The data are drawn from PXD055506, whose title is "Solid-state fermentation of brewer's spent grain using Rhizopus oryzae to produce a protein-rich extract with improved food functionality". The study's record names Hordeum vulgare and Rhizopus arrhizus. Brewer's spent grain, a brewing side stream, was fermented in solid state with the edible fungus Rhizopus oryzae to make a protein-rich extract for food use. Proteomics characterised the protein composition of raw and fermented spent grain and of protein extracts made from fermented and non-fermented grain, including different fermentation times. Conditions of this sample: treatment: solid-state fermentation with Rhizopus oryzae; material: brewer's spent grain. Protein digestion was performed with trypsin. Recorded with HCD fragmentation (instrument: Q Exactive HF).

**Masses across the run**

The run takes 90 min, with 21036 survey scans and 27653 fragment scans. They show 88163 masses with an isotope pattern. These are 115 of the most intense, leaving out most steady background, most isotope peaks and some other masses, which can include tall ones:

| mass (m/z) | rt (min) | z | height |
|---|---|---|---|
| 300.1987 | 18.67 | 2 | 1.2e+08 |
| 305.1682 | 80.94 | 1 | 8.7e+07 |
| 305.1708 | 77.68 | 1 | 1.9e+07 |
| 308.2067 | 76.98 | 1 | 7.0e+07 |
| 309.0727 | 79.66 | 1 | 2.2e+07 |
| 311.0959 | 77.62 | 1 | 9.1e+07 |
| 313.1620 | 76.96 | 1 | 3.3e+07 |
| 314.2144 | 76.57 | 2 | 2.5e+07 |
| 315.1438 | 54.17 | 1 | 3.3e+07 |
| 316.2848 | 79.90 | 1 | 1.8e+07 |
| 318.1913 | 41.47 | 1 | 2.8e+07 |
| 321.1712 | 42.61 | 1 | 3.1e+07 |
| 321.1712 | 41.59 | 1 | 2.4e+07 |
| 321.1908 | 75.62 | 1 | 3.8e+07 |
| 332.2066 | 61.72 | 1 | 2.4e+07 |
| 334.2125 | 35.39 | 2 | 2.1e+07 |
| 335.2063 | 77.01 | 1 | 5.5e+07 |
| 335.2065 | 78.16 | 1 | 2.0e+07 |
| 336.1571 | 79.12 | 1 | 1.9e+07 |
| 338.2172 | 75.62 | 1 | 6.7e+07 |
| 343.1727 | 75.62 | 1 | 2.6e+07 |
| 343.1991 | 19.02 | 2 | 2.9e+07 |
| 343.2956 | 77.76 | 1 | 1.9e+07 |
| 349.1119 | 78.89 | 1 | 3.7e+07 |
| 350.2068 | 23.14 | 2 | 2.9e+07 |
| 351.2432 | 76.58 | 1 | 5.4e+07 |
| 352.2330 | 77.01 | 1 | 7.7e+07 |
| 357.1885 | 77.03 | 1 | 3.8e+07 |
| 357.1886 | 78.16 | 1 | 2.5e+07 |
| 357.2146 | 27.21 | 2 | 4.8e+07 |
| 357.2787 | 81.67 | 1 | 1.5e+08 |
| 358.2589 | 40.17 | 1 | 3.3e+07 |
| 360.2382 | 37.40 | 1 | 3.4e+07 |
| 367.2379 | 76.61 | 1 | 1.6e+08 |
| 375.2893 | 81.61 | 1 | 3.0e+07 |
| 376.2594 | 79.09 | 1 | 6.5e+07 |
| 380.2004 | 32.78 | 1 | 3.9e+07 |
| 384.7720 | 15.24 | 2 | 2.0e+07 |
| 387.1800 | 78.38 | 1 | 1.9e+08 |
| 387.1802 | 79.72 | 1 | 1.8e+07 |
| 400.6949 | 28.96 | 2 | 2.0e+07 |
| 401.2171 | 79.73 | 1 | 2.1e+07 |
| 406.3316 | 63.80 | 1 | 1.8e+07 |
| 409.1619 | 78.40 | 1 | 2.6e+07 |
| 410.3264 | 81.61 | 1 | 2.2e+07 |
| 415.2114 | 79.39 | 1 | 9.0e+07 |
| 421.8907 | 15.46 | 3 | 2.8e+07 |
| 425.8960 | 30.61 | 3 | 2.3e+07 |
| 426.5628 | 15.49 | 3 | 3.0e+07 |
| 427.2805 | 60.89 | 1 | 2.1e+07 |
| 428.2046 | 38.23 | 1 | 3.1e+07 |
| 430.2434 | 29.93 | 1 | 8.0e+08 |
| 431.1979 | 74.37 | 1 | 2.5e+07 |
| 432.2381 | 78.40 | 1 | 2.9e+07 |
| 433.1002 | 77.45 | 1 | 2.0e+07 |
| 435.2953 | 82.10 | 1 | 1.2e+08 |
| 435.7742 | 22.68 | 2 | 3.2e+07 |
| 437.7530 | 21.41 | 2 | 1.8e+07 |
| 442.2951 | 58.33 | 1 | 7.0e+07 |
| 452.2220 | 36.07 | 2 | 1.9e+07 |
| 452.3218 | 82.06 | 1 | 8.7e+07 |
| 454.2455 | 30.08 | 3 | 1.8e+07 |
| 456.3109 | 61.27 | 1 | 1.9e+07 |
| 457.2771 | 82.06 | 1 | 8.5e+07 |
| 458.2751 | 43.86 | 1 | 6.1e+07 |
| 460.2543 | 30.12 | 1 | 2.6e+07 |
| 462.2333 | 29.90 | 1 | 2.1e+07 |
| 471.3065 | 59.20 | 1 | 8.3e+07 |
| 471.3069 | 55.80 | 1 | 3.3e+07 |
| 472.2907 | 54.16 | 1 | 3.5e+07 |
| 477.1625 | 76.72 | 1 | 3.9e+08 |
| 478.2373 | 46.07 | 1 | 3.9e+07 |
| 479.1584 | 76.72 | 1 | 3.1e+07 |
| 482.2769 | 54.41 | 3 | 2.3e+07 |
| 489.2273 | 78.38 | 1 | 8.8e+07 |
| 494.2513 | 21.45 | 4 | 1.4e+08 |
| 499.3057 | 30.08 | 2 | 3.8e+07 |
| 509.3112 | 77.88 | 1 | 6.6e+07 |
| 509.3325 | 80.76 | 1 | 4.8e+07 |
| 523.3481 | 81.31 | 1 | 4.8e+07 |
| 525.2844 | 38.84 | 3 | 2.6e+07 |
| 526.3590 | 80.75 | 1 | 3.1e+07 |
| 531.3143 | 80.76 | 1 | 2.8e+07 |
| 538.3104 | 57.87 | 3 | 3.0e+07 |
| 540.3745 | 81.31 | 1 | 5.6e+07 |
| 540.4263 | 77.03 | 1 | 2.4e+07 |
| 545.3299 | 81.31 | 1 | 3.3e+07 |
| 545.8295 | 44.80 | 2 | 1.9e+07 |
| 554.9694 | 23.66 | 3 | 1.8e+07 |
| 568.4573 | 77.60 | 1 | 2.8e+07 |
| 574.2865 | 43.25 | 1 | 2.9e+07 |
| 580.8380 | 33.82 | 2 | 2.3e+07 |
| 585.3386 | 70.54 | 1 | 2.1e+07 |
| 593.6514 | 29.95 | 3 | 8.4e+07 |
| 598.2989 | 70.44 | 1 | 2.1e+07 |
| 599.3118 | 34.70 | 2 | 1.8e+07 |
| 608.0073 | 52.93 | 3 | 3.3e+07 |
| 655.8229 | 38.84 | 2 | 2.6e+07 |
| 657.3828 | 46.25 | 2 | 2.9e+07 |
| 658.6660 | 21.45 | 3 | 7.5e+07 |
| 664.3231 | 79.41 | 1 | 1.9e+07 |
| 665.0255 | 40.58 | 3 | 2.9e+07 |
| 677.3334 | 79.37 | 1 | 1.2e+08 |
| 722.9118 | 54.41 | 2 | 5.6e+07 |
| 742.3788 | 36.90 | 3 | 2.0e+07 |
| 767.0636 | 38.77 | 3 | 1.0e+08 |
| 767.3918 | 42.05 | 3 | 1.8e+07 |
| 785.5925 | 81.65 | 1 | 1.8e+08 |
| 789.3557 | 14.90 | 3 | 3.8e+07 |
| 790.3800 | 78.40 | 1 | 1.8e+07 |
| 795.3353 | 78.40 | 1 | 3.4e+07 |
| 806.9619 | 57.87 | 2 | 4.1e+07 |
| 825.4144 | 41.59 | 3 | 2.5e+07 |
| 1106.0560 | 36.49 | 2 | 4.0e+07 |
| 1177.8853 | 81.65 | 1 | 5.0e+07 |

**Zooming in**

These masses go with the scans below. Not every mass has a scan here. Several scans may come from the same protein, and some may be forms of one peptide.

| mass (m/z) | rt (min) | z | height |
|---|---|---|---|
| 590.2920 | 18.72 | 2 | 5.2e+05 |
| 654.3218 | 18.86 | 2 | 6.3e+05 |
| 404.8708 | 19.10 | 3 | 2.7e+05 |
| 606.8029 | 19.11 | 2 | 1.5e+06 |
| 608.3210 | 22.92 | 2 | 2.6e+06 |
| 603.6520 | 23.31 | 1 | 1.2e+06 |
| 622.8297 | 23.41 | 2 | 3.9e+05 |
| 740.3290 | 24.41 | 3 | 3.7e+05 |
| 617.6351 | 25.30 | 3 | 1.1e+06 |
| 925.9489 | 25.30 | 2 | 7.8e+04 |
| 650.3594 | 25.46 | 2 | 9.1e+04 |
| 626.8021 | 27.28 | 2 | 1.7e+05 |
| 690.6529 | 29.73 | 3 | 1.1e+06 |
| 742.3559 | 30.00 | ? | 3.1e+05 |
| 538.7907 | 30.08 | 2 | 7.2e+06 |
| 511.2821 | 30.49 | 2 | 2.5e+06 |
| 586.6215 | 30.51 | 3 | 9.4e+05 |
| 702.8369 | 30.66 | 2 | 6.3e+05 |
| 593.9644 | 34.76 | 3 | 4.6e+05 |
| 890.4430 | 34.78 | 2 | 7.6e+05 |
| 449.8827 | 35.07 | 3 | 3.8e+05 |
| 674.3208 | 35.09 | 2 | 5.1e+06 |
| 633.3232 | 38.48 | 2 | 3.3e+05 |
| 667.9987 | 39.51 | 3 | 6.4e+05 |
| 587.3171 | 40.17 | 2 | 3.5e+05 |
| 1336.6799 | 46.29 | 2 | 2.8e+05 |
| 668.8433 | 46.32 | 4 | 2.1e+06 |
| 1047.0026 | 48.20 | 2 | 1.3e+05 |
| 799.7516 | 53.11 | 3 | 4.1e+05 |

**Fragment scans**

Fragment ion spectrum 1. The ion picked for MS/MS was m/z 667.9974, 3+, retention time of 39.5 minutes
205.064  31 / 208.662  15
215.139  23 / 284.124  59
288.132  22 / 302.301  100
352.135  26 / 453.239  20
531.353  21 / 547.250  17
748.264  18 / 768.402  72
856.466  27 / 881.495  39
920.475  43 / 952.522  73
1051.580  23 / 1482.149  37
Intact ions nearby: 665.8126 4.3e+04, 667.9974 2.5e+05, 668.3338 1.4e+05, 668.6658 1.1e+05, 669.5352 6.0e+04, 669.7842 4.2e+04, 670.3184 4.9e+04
Annotation: 768.402 -> y8; 881.495 -> y9; 952.522 -> y10; 1051.580 -> y11; 205.064 -> b2; 352.135 -> b3; 288.132 -> b3-64
Putative IDs: {"M(ox)GFNDQEIVALTGGHALGR": "highly likely"}
Protein: Peroxidase (G6F64_009973, A0A9P7BNU5)

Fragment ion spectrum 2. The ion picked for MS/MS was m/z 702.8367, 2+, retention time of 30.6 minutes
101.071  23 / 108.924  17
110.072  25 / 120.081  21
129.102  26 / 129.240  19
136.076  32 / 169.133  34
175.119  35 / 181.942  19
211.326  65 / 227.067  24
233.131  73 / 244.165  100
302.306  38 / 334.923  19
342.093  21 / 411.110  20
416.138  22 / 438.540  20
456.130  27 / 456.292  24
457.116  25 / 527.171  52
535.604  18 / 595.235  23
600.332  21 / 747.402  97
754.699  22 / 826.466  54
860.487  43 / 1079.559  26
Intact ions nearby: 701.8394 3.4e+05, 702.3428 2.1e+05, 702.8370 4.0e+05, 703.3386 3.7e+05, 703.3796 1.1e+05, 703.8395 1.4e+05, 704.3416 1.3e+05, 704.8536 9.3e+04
Annotation: 244.165 -> y2; 600.332 -> y6; 747.402 -> y7; 860.487 -> y8; 129.102 -> y1-18; 227.067 -> b2-18; 342.093 -> b3-18; 456.130 -> b4-18; 457.116 -> b4-17; 527.171 -> b5-18; 416.138 -> DDNA internal; 120.081 -> immonium F
Putative IDs: {"EDDNAIFVEGAPK": "highly likely"}
Protein: Nudix hydrolase 3 (G6F64_006500, A0A9P6X8K2)

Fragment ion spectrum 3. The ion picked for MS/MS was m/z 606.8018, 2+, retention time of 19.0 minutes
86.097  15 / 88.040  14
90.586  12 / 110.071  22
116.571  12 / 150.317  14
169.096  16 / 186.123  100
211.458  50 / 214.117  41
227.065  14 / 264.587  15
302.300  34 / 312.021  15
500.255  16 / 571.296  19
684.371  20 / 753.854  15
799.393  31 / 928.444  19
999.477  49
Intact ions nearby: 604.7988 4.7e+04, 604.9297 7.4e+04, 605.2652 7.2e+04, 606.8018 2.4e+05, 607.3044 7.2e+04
Annotation: 500.255 -> y4; 571.296 -> y5; 684.371 -> y6; 799.393 -> y7; 928.444 -> y8; 999.477 -> y9; 214.117 -> b2; 186.123 -> a2; 86.097 -> immonium L/I; 88.040 -> immonium D
Putative IDs: {"NVAEDIANNPR": "almost certain"}
Protein: Uncharacterized protein (G6F51_010061, A0A9P6Y2J3)

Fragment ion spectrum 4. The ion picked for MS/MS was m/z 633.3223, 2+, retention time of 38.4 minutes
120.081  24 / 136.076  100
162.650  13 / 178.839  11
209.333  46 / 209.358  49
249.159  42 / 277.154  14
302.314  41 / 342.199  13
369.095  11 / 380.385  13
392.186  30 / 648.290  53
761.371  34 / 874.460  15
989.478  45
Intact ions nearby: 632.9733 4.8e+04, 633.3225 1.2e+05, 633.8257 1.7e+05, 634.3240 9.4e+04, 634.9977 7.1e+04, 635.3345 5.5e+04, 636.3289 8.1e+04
Annotation: 648.290 -> y6; 761.371 -> y7; 874.460 -> y8; 989.478 -> y9; 277.154 -> b2; 392.186 -> b3; 249.159 -> a2; 342.199 -> LDL internal; 136.076 -> immonium Y
Putative IDs: {"YLDLLGEETGR": "highly likely"}
Protein: Proteasome subunit alpha type (G6F64_000755, A0A9P6XJY9)

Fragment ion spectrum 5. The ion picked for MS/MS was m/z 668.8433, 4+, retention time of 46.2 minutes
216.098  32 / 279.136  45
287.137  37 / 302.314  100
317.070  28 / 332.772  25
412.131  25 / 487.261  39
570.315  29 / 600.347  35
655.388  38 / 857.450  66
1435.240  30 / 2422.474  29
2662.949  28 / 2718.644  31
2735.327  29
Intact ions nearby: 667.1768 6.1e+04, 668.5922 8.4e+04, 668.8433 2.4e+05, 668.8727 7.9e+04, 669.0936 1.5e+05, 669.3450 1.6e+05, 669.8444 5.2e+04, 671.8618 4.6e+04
Annotation: 487.261 -> y4; 600.347 -> y5; 857.450 -> y7; 570.315 -> b6; 216.098 -> GAS internal; 287.137 -> NTA internal
Putative IDs: {"ALNTAVIGASTDSEFSHLAWINTPR as its M+1 isotope": "about even"}
Protein: thioredoxin-dependent peroxiredoxin (G6F51_002603, A0A9P6YJJ7), if the peptide is right

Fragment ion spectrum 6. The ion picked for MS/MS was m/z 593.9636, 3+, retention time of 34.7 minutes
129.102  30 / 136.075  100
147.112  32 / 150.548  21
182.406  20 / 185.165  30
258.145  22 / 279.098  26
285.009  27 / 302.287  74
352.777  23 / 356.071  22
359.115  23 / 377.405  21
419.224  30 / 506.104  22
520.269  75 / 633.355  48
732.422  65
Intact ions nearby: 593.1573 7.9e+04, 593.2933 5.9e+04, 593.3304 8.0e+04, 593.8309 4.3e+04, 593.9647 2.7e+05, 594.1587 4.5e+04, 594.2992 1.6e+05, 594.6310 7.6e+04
Annotation: 147.112 -> y1; 419.224 -> y4; 520.269 -> y5; 633.355 -> y6; 732.422 -> y7; 279.098 -> b2; 129.102 -> y1-18; 258.145 -> y2-17; 136.075 -> immonium Y
Putative IDs: {"YDADENIGAVVITGSQK": "highly likely"}
Protein: Probable enoyl-CoA hydratase, mitochondrial (G6F64_002412, A0A9P6XG88)

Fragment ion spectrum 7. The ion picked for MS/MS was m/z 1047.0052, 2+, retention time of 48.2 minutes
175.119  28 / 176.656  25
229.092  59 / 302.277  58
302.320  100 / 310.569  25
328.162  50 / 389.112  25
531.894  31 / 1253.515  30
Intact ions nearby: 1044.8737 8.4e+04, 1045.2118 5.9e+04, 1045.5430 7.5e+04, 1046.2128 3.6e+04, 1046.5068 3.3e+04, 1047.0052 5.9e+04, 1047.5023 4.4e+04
Annotation: 175.119 -> y1; 1253.515 -> y11; 229.092 -> b2; 328.162 -> b3
Putative IDs: {"NNVAVDIINFGEEAENTSR as its M+1 isotope": "about even"}
Protein: VWFA domain-containing protein (G6F51_002743, A0A9P7BPU7), if the peptide is right

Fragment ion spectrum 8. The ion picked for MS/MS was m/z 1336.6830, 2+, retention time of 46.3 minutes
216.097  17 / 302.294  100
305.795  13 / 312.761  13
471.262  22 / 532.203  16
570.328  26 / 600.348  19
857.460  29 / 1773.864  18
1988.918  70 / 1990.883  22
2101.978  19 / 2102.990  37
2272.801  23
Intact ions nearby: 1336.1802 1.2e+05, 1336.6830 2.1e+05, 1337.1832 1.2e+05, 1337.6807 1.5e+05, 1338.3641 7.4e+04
Annotation: 600.348 -> y5; 857.460 -> y7; 1773.864 -> y15; 1988.918 -> y18; 471.262 -> b5; 570.328 -> b6; 216.097 -> NT internal
Putative IDs: {"ALNTAVIGASTDSEFSHLAWINTPR as its M+1 isotope": "highly likely"}
Protein: thioredoxin-dependent peroxiredoxin (G6F51_002603, A0A9P6YJJ7)

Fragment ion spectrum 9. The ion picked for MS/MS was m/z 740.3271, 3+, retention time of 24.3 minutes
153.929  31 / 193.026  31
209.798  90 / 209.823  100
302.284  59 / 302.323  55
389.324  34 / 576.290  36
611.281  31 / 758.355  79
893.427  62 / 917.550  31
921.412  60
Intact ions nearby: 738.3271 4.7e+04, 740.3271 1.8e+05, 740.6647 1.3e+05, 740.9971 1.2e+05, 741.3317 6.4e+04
Annotation: 611.281 -> b6; 758.355 -> b7; 921.412 -> b8; 893.427 -> a8
Putative IDs: {"RPEGGNFYPEDM(ox)TTGEFQK": "about even"}
Protein: Nudix hydrolase 3 (G6F64_006500, A0A9P6X8K2), if the peptide is right

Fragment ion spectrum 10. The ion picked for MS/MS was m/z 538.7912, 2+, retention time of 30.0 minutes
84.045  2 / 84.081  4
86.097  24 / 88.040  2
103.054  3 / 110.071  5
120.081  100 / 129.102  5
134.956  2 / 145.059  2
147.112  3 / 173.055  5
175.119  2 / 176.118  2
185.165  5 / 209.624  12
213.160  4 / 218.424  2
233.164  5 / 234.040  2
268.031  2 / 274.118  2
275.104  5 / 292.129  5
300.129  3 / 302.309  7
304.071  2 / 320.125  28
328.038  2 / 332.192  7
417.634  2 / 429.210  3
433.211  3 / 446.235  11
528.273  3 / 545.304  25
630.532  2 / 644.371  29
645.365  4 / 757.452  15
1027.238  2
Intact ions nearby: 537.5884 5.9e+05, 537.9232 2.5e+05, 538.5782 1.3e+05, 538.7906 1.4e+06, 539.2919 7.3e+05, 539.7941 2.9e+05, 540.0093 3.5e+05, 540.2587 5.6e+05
Annotation: 147.112 -> y1; 332.192 -> y3; 446.235 -> y4; 545.304 -> y5; 644.371 -> y6; 757.452 -> y7; 173.055 -> b2; 320.125 -> b3; 433.211 -> b4; 129.102 -> y1-18; 429.210 -> y4-17; 528.273 -> y5-17; 88.040 -> a1; 145.059 -> a2; 292.129 -> a3; 185.165 -> LV-28 internal; 213.160 -> LV internal; 300.129 -> NGQ internal; 84.045 -> immonium Q-17; 84.081 -> immonium K-17; 86.097 -> immonium L/I; 120.081 -> immonium F
Putative IDs: {"DGFLVVNGQK": "almost certain"}
Protein: Glyceraldehyde-3-phosphate dehydrogenase (G6F51_007927, A0A9P7C929)

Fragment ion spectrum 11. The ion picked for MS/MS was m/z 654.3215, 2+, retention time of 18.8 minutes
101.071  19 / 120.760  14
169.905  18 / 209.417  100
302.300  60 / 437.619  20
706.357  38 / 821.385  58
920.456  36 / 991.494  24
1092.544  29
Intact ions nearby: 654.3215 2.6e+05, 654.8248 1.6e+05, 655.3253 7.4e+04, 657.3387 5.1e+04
Annotation: 706.357 -> y7; 821.385 -> y8; 920.456 -> y9; 991.494 -> y10; 1092.544 -> y11; 101.071 -> a1
Putative IDs: {"QSTAVDGGFAAQR": "highly likely"}
Protein: Cytochrome c oxidase subunit 6A, mitochondrial (G6F51_002021, A0A9P6YKV8)

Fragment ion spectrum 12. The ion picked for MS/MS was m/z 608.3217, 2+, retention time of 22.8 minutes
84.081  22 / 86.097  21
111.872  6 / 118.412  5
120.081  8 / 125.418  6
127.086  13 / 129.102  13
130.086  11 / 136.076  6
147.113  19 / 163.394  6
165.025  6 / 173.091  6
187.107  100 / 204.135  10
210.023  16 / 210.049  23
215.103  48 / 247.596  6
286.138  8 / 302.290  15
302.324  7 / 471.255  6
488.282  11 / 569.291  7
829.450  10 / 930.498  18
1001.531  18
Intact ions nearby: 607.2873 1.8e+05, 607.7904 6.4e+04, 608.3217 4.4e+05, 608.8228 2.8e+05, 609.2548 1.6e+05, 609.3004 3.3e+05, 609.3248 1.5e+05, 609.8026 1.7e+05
Annotation: 147.113 -> y1; 488.282 -> y4; 829.450 -> y7; 930.498 -> y8; 1001.531 -> y9; 215.103 -> b2; 286.138 -> b3; 129.102 -> y1-18; 130.086 -> y1-17; 471.255 -> y4-17; 187.107 -> a2; 173.091 -> AT internal; 84.081 -> immonium K-17; 86.097 -> immonium L/I
Putative IDs: {"DVATNNLNNLK": "almost certain"}
Protein: Uncharacterized protein (G6F51_001765, A0A9P6YLE3)

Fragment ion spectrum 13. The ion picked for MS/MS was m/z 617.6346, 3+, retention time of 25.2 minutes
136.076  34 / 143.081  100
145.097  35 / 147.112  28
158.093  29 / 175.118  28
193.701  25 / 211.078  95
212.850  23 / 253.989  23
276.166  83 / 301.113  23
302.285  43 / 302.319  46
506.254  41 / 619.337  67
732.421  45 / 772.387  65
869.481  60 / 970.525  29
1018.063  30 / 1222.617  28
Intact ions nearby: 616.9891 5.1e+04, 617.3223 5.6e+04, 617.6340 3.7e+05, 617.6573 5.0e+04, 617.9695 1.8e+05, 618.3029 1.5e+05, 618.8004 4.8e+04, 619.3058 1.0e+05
Annotation: 175.118 -> y1; 276.166 -> y2; 506.254 -> y4; 619.337 -> y5; 732.421 -> y6; 869.481 -> y7; 970.525 -> y8; 143.081 -> b2; 158.093 -> y1-17; 301.113 -> NDA internal; 136.076 -> immonium Y
Putative IDs: {"AASTNDASYTHILTETR": "almost certain"}
Protein: Probable enoyl-CoA hydratase, mitochondrial (G6F64_002412, A0A9P6XG88)

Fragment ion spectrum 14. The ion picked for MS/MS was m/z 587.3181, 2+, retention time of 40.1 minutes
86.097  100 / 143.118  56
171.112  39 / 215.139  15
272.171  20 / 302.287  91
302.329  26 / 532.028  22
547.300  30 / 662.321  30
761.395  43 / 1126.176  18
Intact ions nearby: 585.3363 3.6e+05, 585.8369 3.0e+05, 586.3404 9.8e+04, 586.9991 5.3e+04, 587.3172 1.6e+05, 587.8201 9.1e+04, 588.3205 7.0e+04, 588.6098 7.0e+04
Annotation: 272.171 -> y2; 547.300 -> y4; 662.321 -> y5; 761.395 -> y6; 171.112 -> b2; 143.118 -> a2; 86.097 -> immonium L/I
Putative IDs: {"GLELVDFQPR": "almost certain"}
Protein: Methyltransferase domain-containing protein (G6F51_007166, A0A9P6Y9Z0)

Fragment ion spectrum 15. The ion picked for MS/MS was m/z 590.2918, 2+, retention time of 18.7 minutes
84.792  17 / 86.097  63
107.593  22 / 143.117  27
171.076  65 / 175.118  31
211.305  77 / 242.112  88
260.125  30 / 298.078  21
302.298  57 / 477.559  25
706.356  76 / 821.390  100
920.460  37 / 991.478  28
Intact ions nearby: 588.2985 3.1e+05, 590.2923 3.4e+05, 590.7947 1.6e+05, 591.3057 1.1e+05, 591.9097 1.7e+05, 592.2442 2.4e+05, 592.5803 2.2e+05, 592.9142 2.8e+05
Compared with scan 11, this peptide measures about 128.06 Da lighter. Shared peaks include that scan's y7, y8, y9 and y10.
Annotation: 175.118 -> y1; 706.356 -> y7; 821.390 -> y8; 920.460 -> y9; 991.478 -> y10; 260.125 -> b3; 171.076 -> b2-18; 242.112 -> b3-18
Putative IDs: {"STAVDGGFAAQR": "highly likely"}
Protein: Cytochrome c oxidase subunit 6A, mitochondrial (G6F51_002021, A0A9P6YKV8)

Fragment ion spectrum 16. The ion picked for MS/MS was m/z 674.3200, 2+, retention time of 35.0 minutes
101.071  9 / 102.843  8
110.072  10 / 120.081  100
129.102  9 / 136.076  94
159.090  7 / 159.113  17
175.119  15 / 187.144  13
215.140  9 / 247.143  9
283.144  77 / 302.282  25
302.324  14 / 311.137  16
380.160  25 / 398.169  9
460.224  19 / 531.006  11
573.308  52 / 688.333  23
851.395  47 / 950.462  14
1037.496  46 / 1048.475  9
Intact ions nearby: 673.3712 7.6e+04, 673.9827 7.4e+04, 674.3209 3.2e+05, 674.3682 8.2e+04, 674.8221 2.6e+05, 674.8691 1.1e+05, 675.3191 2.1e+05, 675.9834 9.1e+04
Annotation: 175.119 -> y1; 460.224 -> y4; 573.308 -> y5; 688.333 -> y6; 851.395 -> y7; 950.462 -> y8; 1037.496 -> y9; 311.137 -> b2; 398.169 -> b3; 380.160 -> b3-18; 283.144 -> a2; 120.081 -> immonium F; 136.076 -> immonium Y
Putative IDs: {"FYSVYDLGNNR": "almost certain"}
Protein: rhizopuspepsin (G6F64_001329, A0A9P6XIF7)

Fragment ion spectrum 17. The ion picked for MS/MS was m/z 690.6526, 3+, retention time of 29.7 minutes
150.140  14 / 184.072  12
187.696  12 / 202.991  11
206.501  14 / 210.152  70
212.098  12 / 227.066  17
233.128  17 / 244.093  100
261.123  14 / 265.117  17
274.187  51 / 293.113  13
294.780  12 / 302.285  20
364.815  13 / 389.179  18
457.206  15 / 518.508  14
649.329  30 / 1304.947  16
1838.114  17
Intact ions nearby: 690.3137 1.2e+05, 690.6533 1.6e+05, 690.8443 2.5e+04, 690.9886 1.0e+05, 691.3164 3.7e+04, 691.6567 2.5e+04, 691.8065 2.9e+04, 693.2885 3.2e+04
Annotation: 274.187 -> y2; 649.329 -> y5; 244.093 -> b2; 227.066 -> b2-17; 389.179 -> QPY internal
Putative IDs: {"DQIQPYQQTGM(ox)NPYDVR as its M+1 isotope": "about even"}
Protein: Carboxypeptidase (G6F51_002297, A0A9P7CF63), if the peptide is right

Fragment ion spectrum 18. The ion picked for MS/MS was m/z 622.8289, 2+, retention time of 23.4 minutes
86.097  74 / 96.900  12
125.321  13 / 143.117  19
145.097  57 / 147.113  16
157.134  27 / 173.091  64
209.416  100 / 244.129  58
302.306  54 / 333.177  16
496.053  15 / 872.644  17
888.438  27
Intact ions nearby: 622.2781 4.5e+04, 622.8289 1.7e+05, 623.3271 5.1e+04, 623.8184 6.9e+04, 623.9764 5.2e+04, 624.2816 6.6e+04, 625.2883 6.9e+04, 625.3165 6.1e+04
Annotation: 147.113 -> y1; 333.177 -> y3; 888.438 -> y8; 173.091 -> b2; 244.129 -> b3; 145.097 -> a2; 86.097 -> immonium L/I
Putative IDs: {"TAAINDLNVDAK": "highly likely"}
Protein: Uncharacterized protein (G6F51_010061, A0A9P6Y2J3)

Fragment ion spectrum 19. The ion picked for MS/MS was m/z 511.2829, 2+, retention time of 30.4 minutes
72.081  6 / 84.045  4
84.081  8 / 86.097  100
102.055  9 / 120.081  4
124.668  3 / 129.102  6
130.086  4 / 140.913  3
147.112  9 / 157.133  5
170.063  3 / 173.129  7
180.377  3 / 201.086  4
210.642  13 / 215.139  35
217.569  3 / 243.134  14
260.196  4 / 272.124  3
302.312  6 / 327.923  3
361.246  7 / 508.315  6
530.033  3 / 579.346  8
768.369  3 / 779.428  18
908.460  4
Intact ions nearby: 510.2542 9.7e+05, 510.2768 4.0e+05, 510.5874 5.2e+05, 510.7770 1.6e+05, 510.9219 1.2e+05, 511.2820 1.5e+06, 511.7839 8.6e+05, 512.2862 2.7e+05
Annotation: 147.112 -> y1; 260.196 -> y2; 361.246 -> y3; 508.315 -> y4; 579.346 -> y5; 779.428 -> y7; 908.460 -> y8; 243.134 -> b2; 129.102 -> y1-18; 130.086 -> y1-17; 215.139 -> a2; 201.086 -> EA internal; 272.124 -> AEA internal; 84.045 -> immonium E-18; 84.081 -> immonium K-17; 86.097 -> immonium L/I; 102.055 -> immonium E; 120.081 -> immonium F
Putative IDs: {"LEAEAFTLK": "almost certain"}
Protein: ATP synthase subunit 4 (G6F64_000566, A0A9P6XJX4)

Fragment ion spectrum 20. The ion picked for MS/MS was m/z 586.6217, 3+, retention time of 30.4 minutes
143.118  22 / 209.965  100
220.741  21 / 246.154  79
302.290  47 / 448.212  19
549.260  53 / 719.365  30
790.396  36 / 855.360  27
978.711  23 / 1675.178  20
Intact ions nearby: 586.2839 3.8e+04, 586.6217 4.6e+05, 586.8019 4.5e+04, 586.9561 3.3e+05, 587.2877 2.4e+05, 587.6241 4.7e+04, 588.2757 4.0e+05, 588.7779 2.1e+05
Annotation: 246.154 -> y2; 448.212 -> y4; 549.260 -> y5; 719.365 -> y7; 790.396 -> y8; 855.360 -> b8
Putative IDs: {"IDDHM(ox)GIGIAGLTSDAR": "highly likely"}
Protein: Proteasome subunit alpha type (G6F64_000755, A0A9P6XJY9)

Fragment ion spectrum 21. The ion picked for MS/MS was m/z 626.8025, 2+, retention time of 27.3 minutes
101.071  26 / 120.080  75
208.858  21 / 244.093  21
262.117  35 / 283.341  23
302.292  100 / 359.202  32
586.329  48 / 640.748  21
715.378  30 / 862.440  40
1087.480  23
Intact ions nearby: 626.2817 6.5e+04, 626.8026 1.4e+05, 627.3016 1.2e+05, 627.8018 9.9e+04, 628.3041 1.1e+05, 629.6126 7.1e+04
Annotation: 359.202 -> y3; 586.329 -> y6; 715.378 -> y7; 862.440 -> y8; 262.117 -> b2; 244.093 -> NE internal; 120.080 -> immonium F
Putative IDs: {"FNEFEGAVPSR": "almost certain"}
Protein: Cell wall hydroxyproline-rich glycoprotein (LOC123442972, A0A8I7B4Y6, Hordeum vulgare)

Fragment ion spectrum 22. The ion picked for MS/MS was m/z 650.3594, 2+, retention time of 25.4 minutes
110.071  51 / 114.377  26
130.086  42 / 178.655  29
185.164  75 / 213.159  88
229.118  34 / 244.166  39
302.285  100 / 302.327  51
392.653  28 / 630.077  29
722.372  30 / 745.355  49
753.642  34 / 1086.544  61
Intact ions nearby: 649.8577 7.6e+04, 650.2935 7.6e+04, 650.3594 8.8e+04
Annotation: 745.355 -> y6; 1086.544 -> y9; 213.159 -> b2; 185.164 -> a2
Putative IDs: {"VLVELAQQQDR as its M+1 isotope": "about even"}
Protein: T-complex protein 1 subunit alpha (G6F64_009303, A0A9P7BNS6), if the peptide is right

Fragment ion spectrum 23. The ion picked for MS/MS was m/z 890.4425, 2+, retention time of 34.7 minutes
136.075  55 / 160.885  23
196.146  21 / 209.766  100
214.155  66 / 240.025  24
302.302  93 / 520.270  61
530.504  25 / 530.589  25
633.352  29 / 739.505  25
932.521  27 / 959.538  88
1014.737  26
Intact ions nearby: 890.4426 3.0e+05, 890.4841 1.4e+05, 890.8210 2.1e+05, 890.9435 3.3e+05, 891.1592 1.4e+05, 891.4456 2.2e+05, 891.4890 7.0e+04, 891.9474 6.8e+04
Annotation: 520.270 -> y5; 633.352 -> y6; 959.538 -> y10; 136.075 -> immonium Y
Putative IDs: {"YDADENIGAVVITGSQK": "about even"}
Protein: Probable enoyl-CoA hydratase, mitochondrial (G6F64_002412, A0A9P6XG88), if the peptide is right

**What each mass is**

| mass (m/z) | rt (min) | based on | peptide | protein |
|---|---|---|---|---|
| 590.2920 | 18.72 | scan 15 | STAVDGGFAAQR | Cytochrome c oxidase subunit 6A, mitochondrial (A0A9P6YKV8) |
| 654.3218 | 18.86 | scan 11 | QSTAVDGGFAAQR | Cytochrome c oxidase subunit 6A, mitochondrial (A0A9P6YKV8) |
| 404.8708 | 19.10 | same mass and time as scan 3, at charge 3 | NVAEDIANNPR | Uncharacterized protein (A0A9P6Y2J3) |
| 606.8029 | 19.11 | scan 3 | NVAEDIANNPR | Uncharacterized protein (A0A9P6Y2J3) |
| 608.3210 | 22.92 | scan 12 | DVATNNLNNLK | Uncharacterized protein (A0A9P6YLE3) |
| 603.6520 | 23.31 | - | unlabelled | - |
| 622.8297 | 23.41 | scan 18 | TAAINDLNVDAK | Uncharacterized protein (A0A9P6Y2J3) |
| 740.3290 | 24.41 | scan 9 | RPEGGNFYPEDM(ox)TTGEFQK (uncertain) | Nudix hydrolase 3 (A0A9P6X8K2), if the peptide is right |
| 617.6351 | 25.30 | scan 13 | AASTNDASYTHILTETR | Probable enoyl-CoA hydratase, mitochondrial (A0A9P6XG88) |
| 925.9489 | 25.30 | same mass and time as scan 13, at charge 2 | AASTNDASYTHILTETR | Probable enoyl-CoA hydratase, mitochondrial (A0A9P6XG88) |
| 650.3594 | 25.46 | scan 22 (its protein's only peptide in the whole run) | VLVELAQQQDR as its M+1 isotope (only a guess) | T-complex protein 1 subunit alpha (A0A9P7BNS6), if the peptide is right (rests on one peptide) |
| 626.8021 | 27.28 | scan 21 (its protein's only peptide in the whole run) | FNEFEGAVPSR | Cell wall hydroxyproline-rich glycoprotein (A0A8I7B4Y6) (rests on one peptide) |
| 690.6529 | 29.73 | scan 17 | DQIQPYQQTGM(ox)NPYDVR as its M+1 isotope (uncertain) | Carboxypeptidase (A0A9P7CF63), if the peptide is right |
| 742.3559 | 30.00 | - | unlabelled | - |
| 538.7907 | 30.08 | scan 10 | DGFLVVNGQK | Glyceraldehyde-3-phosphate dehydrogenase (A0A9P7C929) |
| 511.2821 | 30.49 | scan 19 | LEAEAFTLK | ATP synthase subunit 4 (A0A9P6XJX4) |
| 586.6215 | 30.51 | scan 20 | IDDHM(ox)GIGIAGLTSDAR | Proteasome subunit alpha type (A0A9P6XJY9) |
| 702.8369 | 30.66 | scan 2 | EDDNAIFVEGAPK | Nudix hydrolase 3 (A0A9P6X8K2) |
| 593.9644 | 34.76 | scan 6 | YDADENIGAVVITGSQK | Probable enoyl-CoA hydratase, mitochondrial (A0A9P6XG88) |
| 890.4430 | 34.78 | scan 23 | YDADENIGAVVITGSQK (uncertain) | Probable enoyl-CoA hydratase, mitochondrial (A0A9P6XG88), if the peptide is right |
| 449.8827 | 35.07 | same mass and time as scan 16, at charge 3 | FYSVYDLGNNR | rhizopuspepsin (A0A9P6XIF7) |
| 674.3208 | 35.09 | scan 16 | FYSVYDLGNNR | rhizopuspepsin (A0A9P6XIF7) |
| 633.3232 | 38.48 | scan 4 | YLDLLGEETGR | Proteasome subunit alpha type (A0A9P6XJY9) |
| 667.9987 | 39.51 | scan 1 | M(ox)GFNDQEIVALTGGHALGR | Peroxidase (A0A9P7BNU5) |
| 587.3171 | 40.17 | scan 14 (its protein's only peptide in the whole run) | GLELVDFQPR | Methyltransferase domain-containing protein (A0A9P6Y9Z0) (rests on one peptide) |
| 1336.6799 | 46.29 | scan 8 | ALNTAVIGASTDSEFSHLAWINTPR as its M+1 isotope | thioredoxin-dependent peroxiredoxin (A0A9P6YJJ7) |
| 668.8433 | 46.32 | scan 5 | ALNTAVIGASTDSEFSHLAWINTPR as its M+1 isotope (uncertain) | thioredoxin-dependent peroxiredoxin (A0A9P6YJJ7), if the peptide is right |
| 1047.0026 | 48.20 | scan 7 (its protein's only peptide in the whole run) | NNVAVDIINFGEEAENTSR as its M+1 isotope (uncertain) | VWFA domain-containing protein (A0A9P7BPU7), if the peptide is right (rests on one peptide) |
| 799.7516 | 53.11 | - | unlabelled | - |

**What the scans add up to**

- Scans 3 and 18: 2 peptides of Uncharacterized protein (G6F51_010061, A0A9P6Y2J3). These scans cover residues 69-91 of its 288 residues.
- Scans 4 and 20: 2 peptides of Proteasome subunit alpha type (G6F64_000755, A0A9P6XJY9). These scans cover residues 66-82 and 232-242 of its 278 residues.
- Scans 6 and 13: 2 peptides of Probable enoyl-CoA hydratase, mitochondrial (G6F64_002412, A0A9P6XG88). These scans cover residues 34-50 and 82-98 of its 297 residues. Scan 23 may belong here too.
- Scans 11 and 15: 2 peptides of Cytochrome c oxidase subunit 6A, mitochondrial (G6F51_002021, A0A9P6YKV8). These scans cover residues 22-34 of its 118 residues.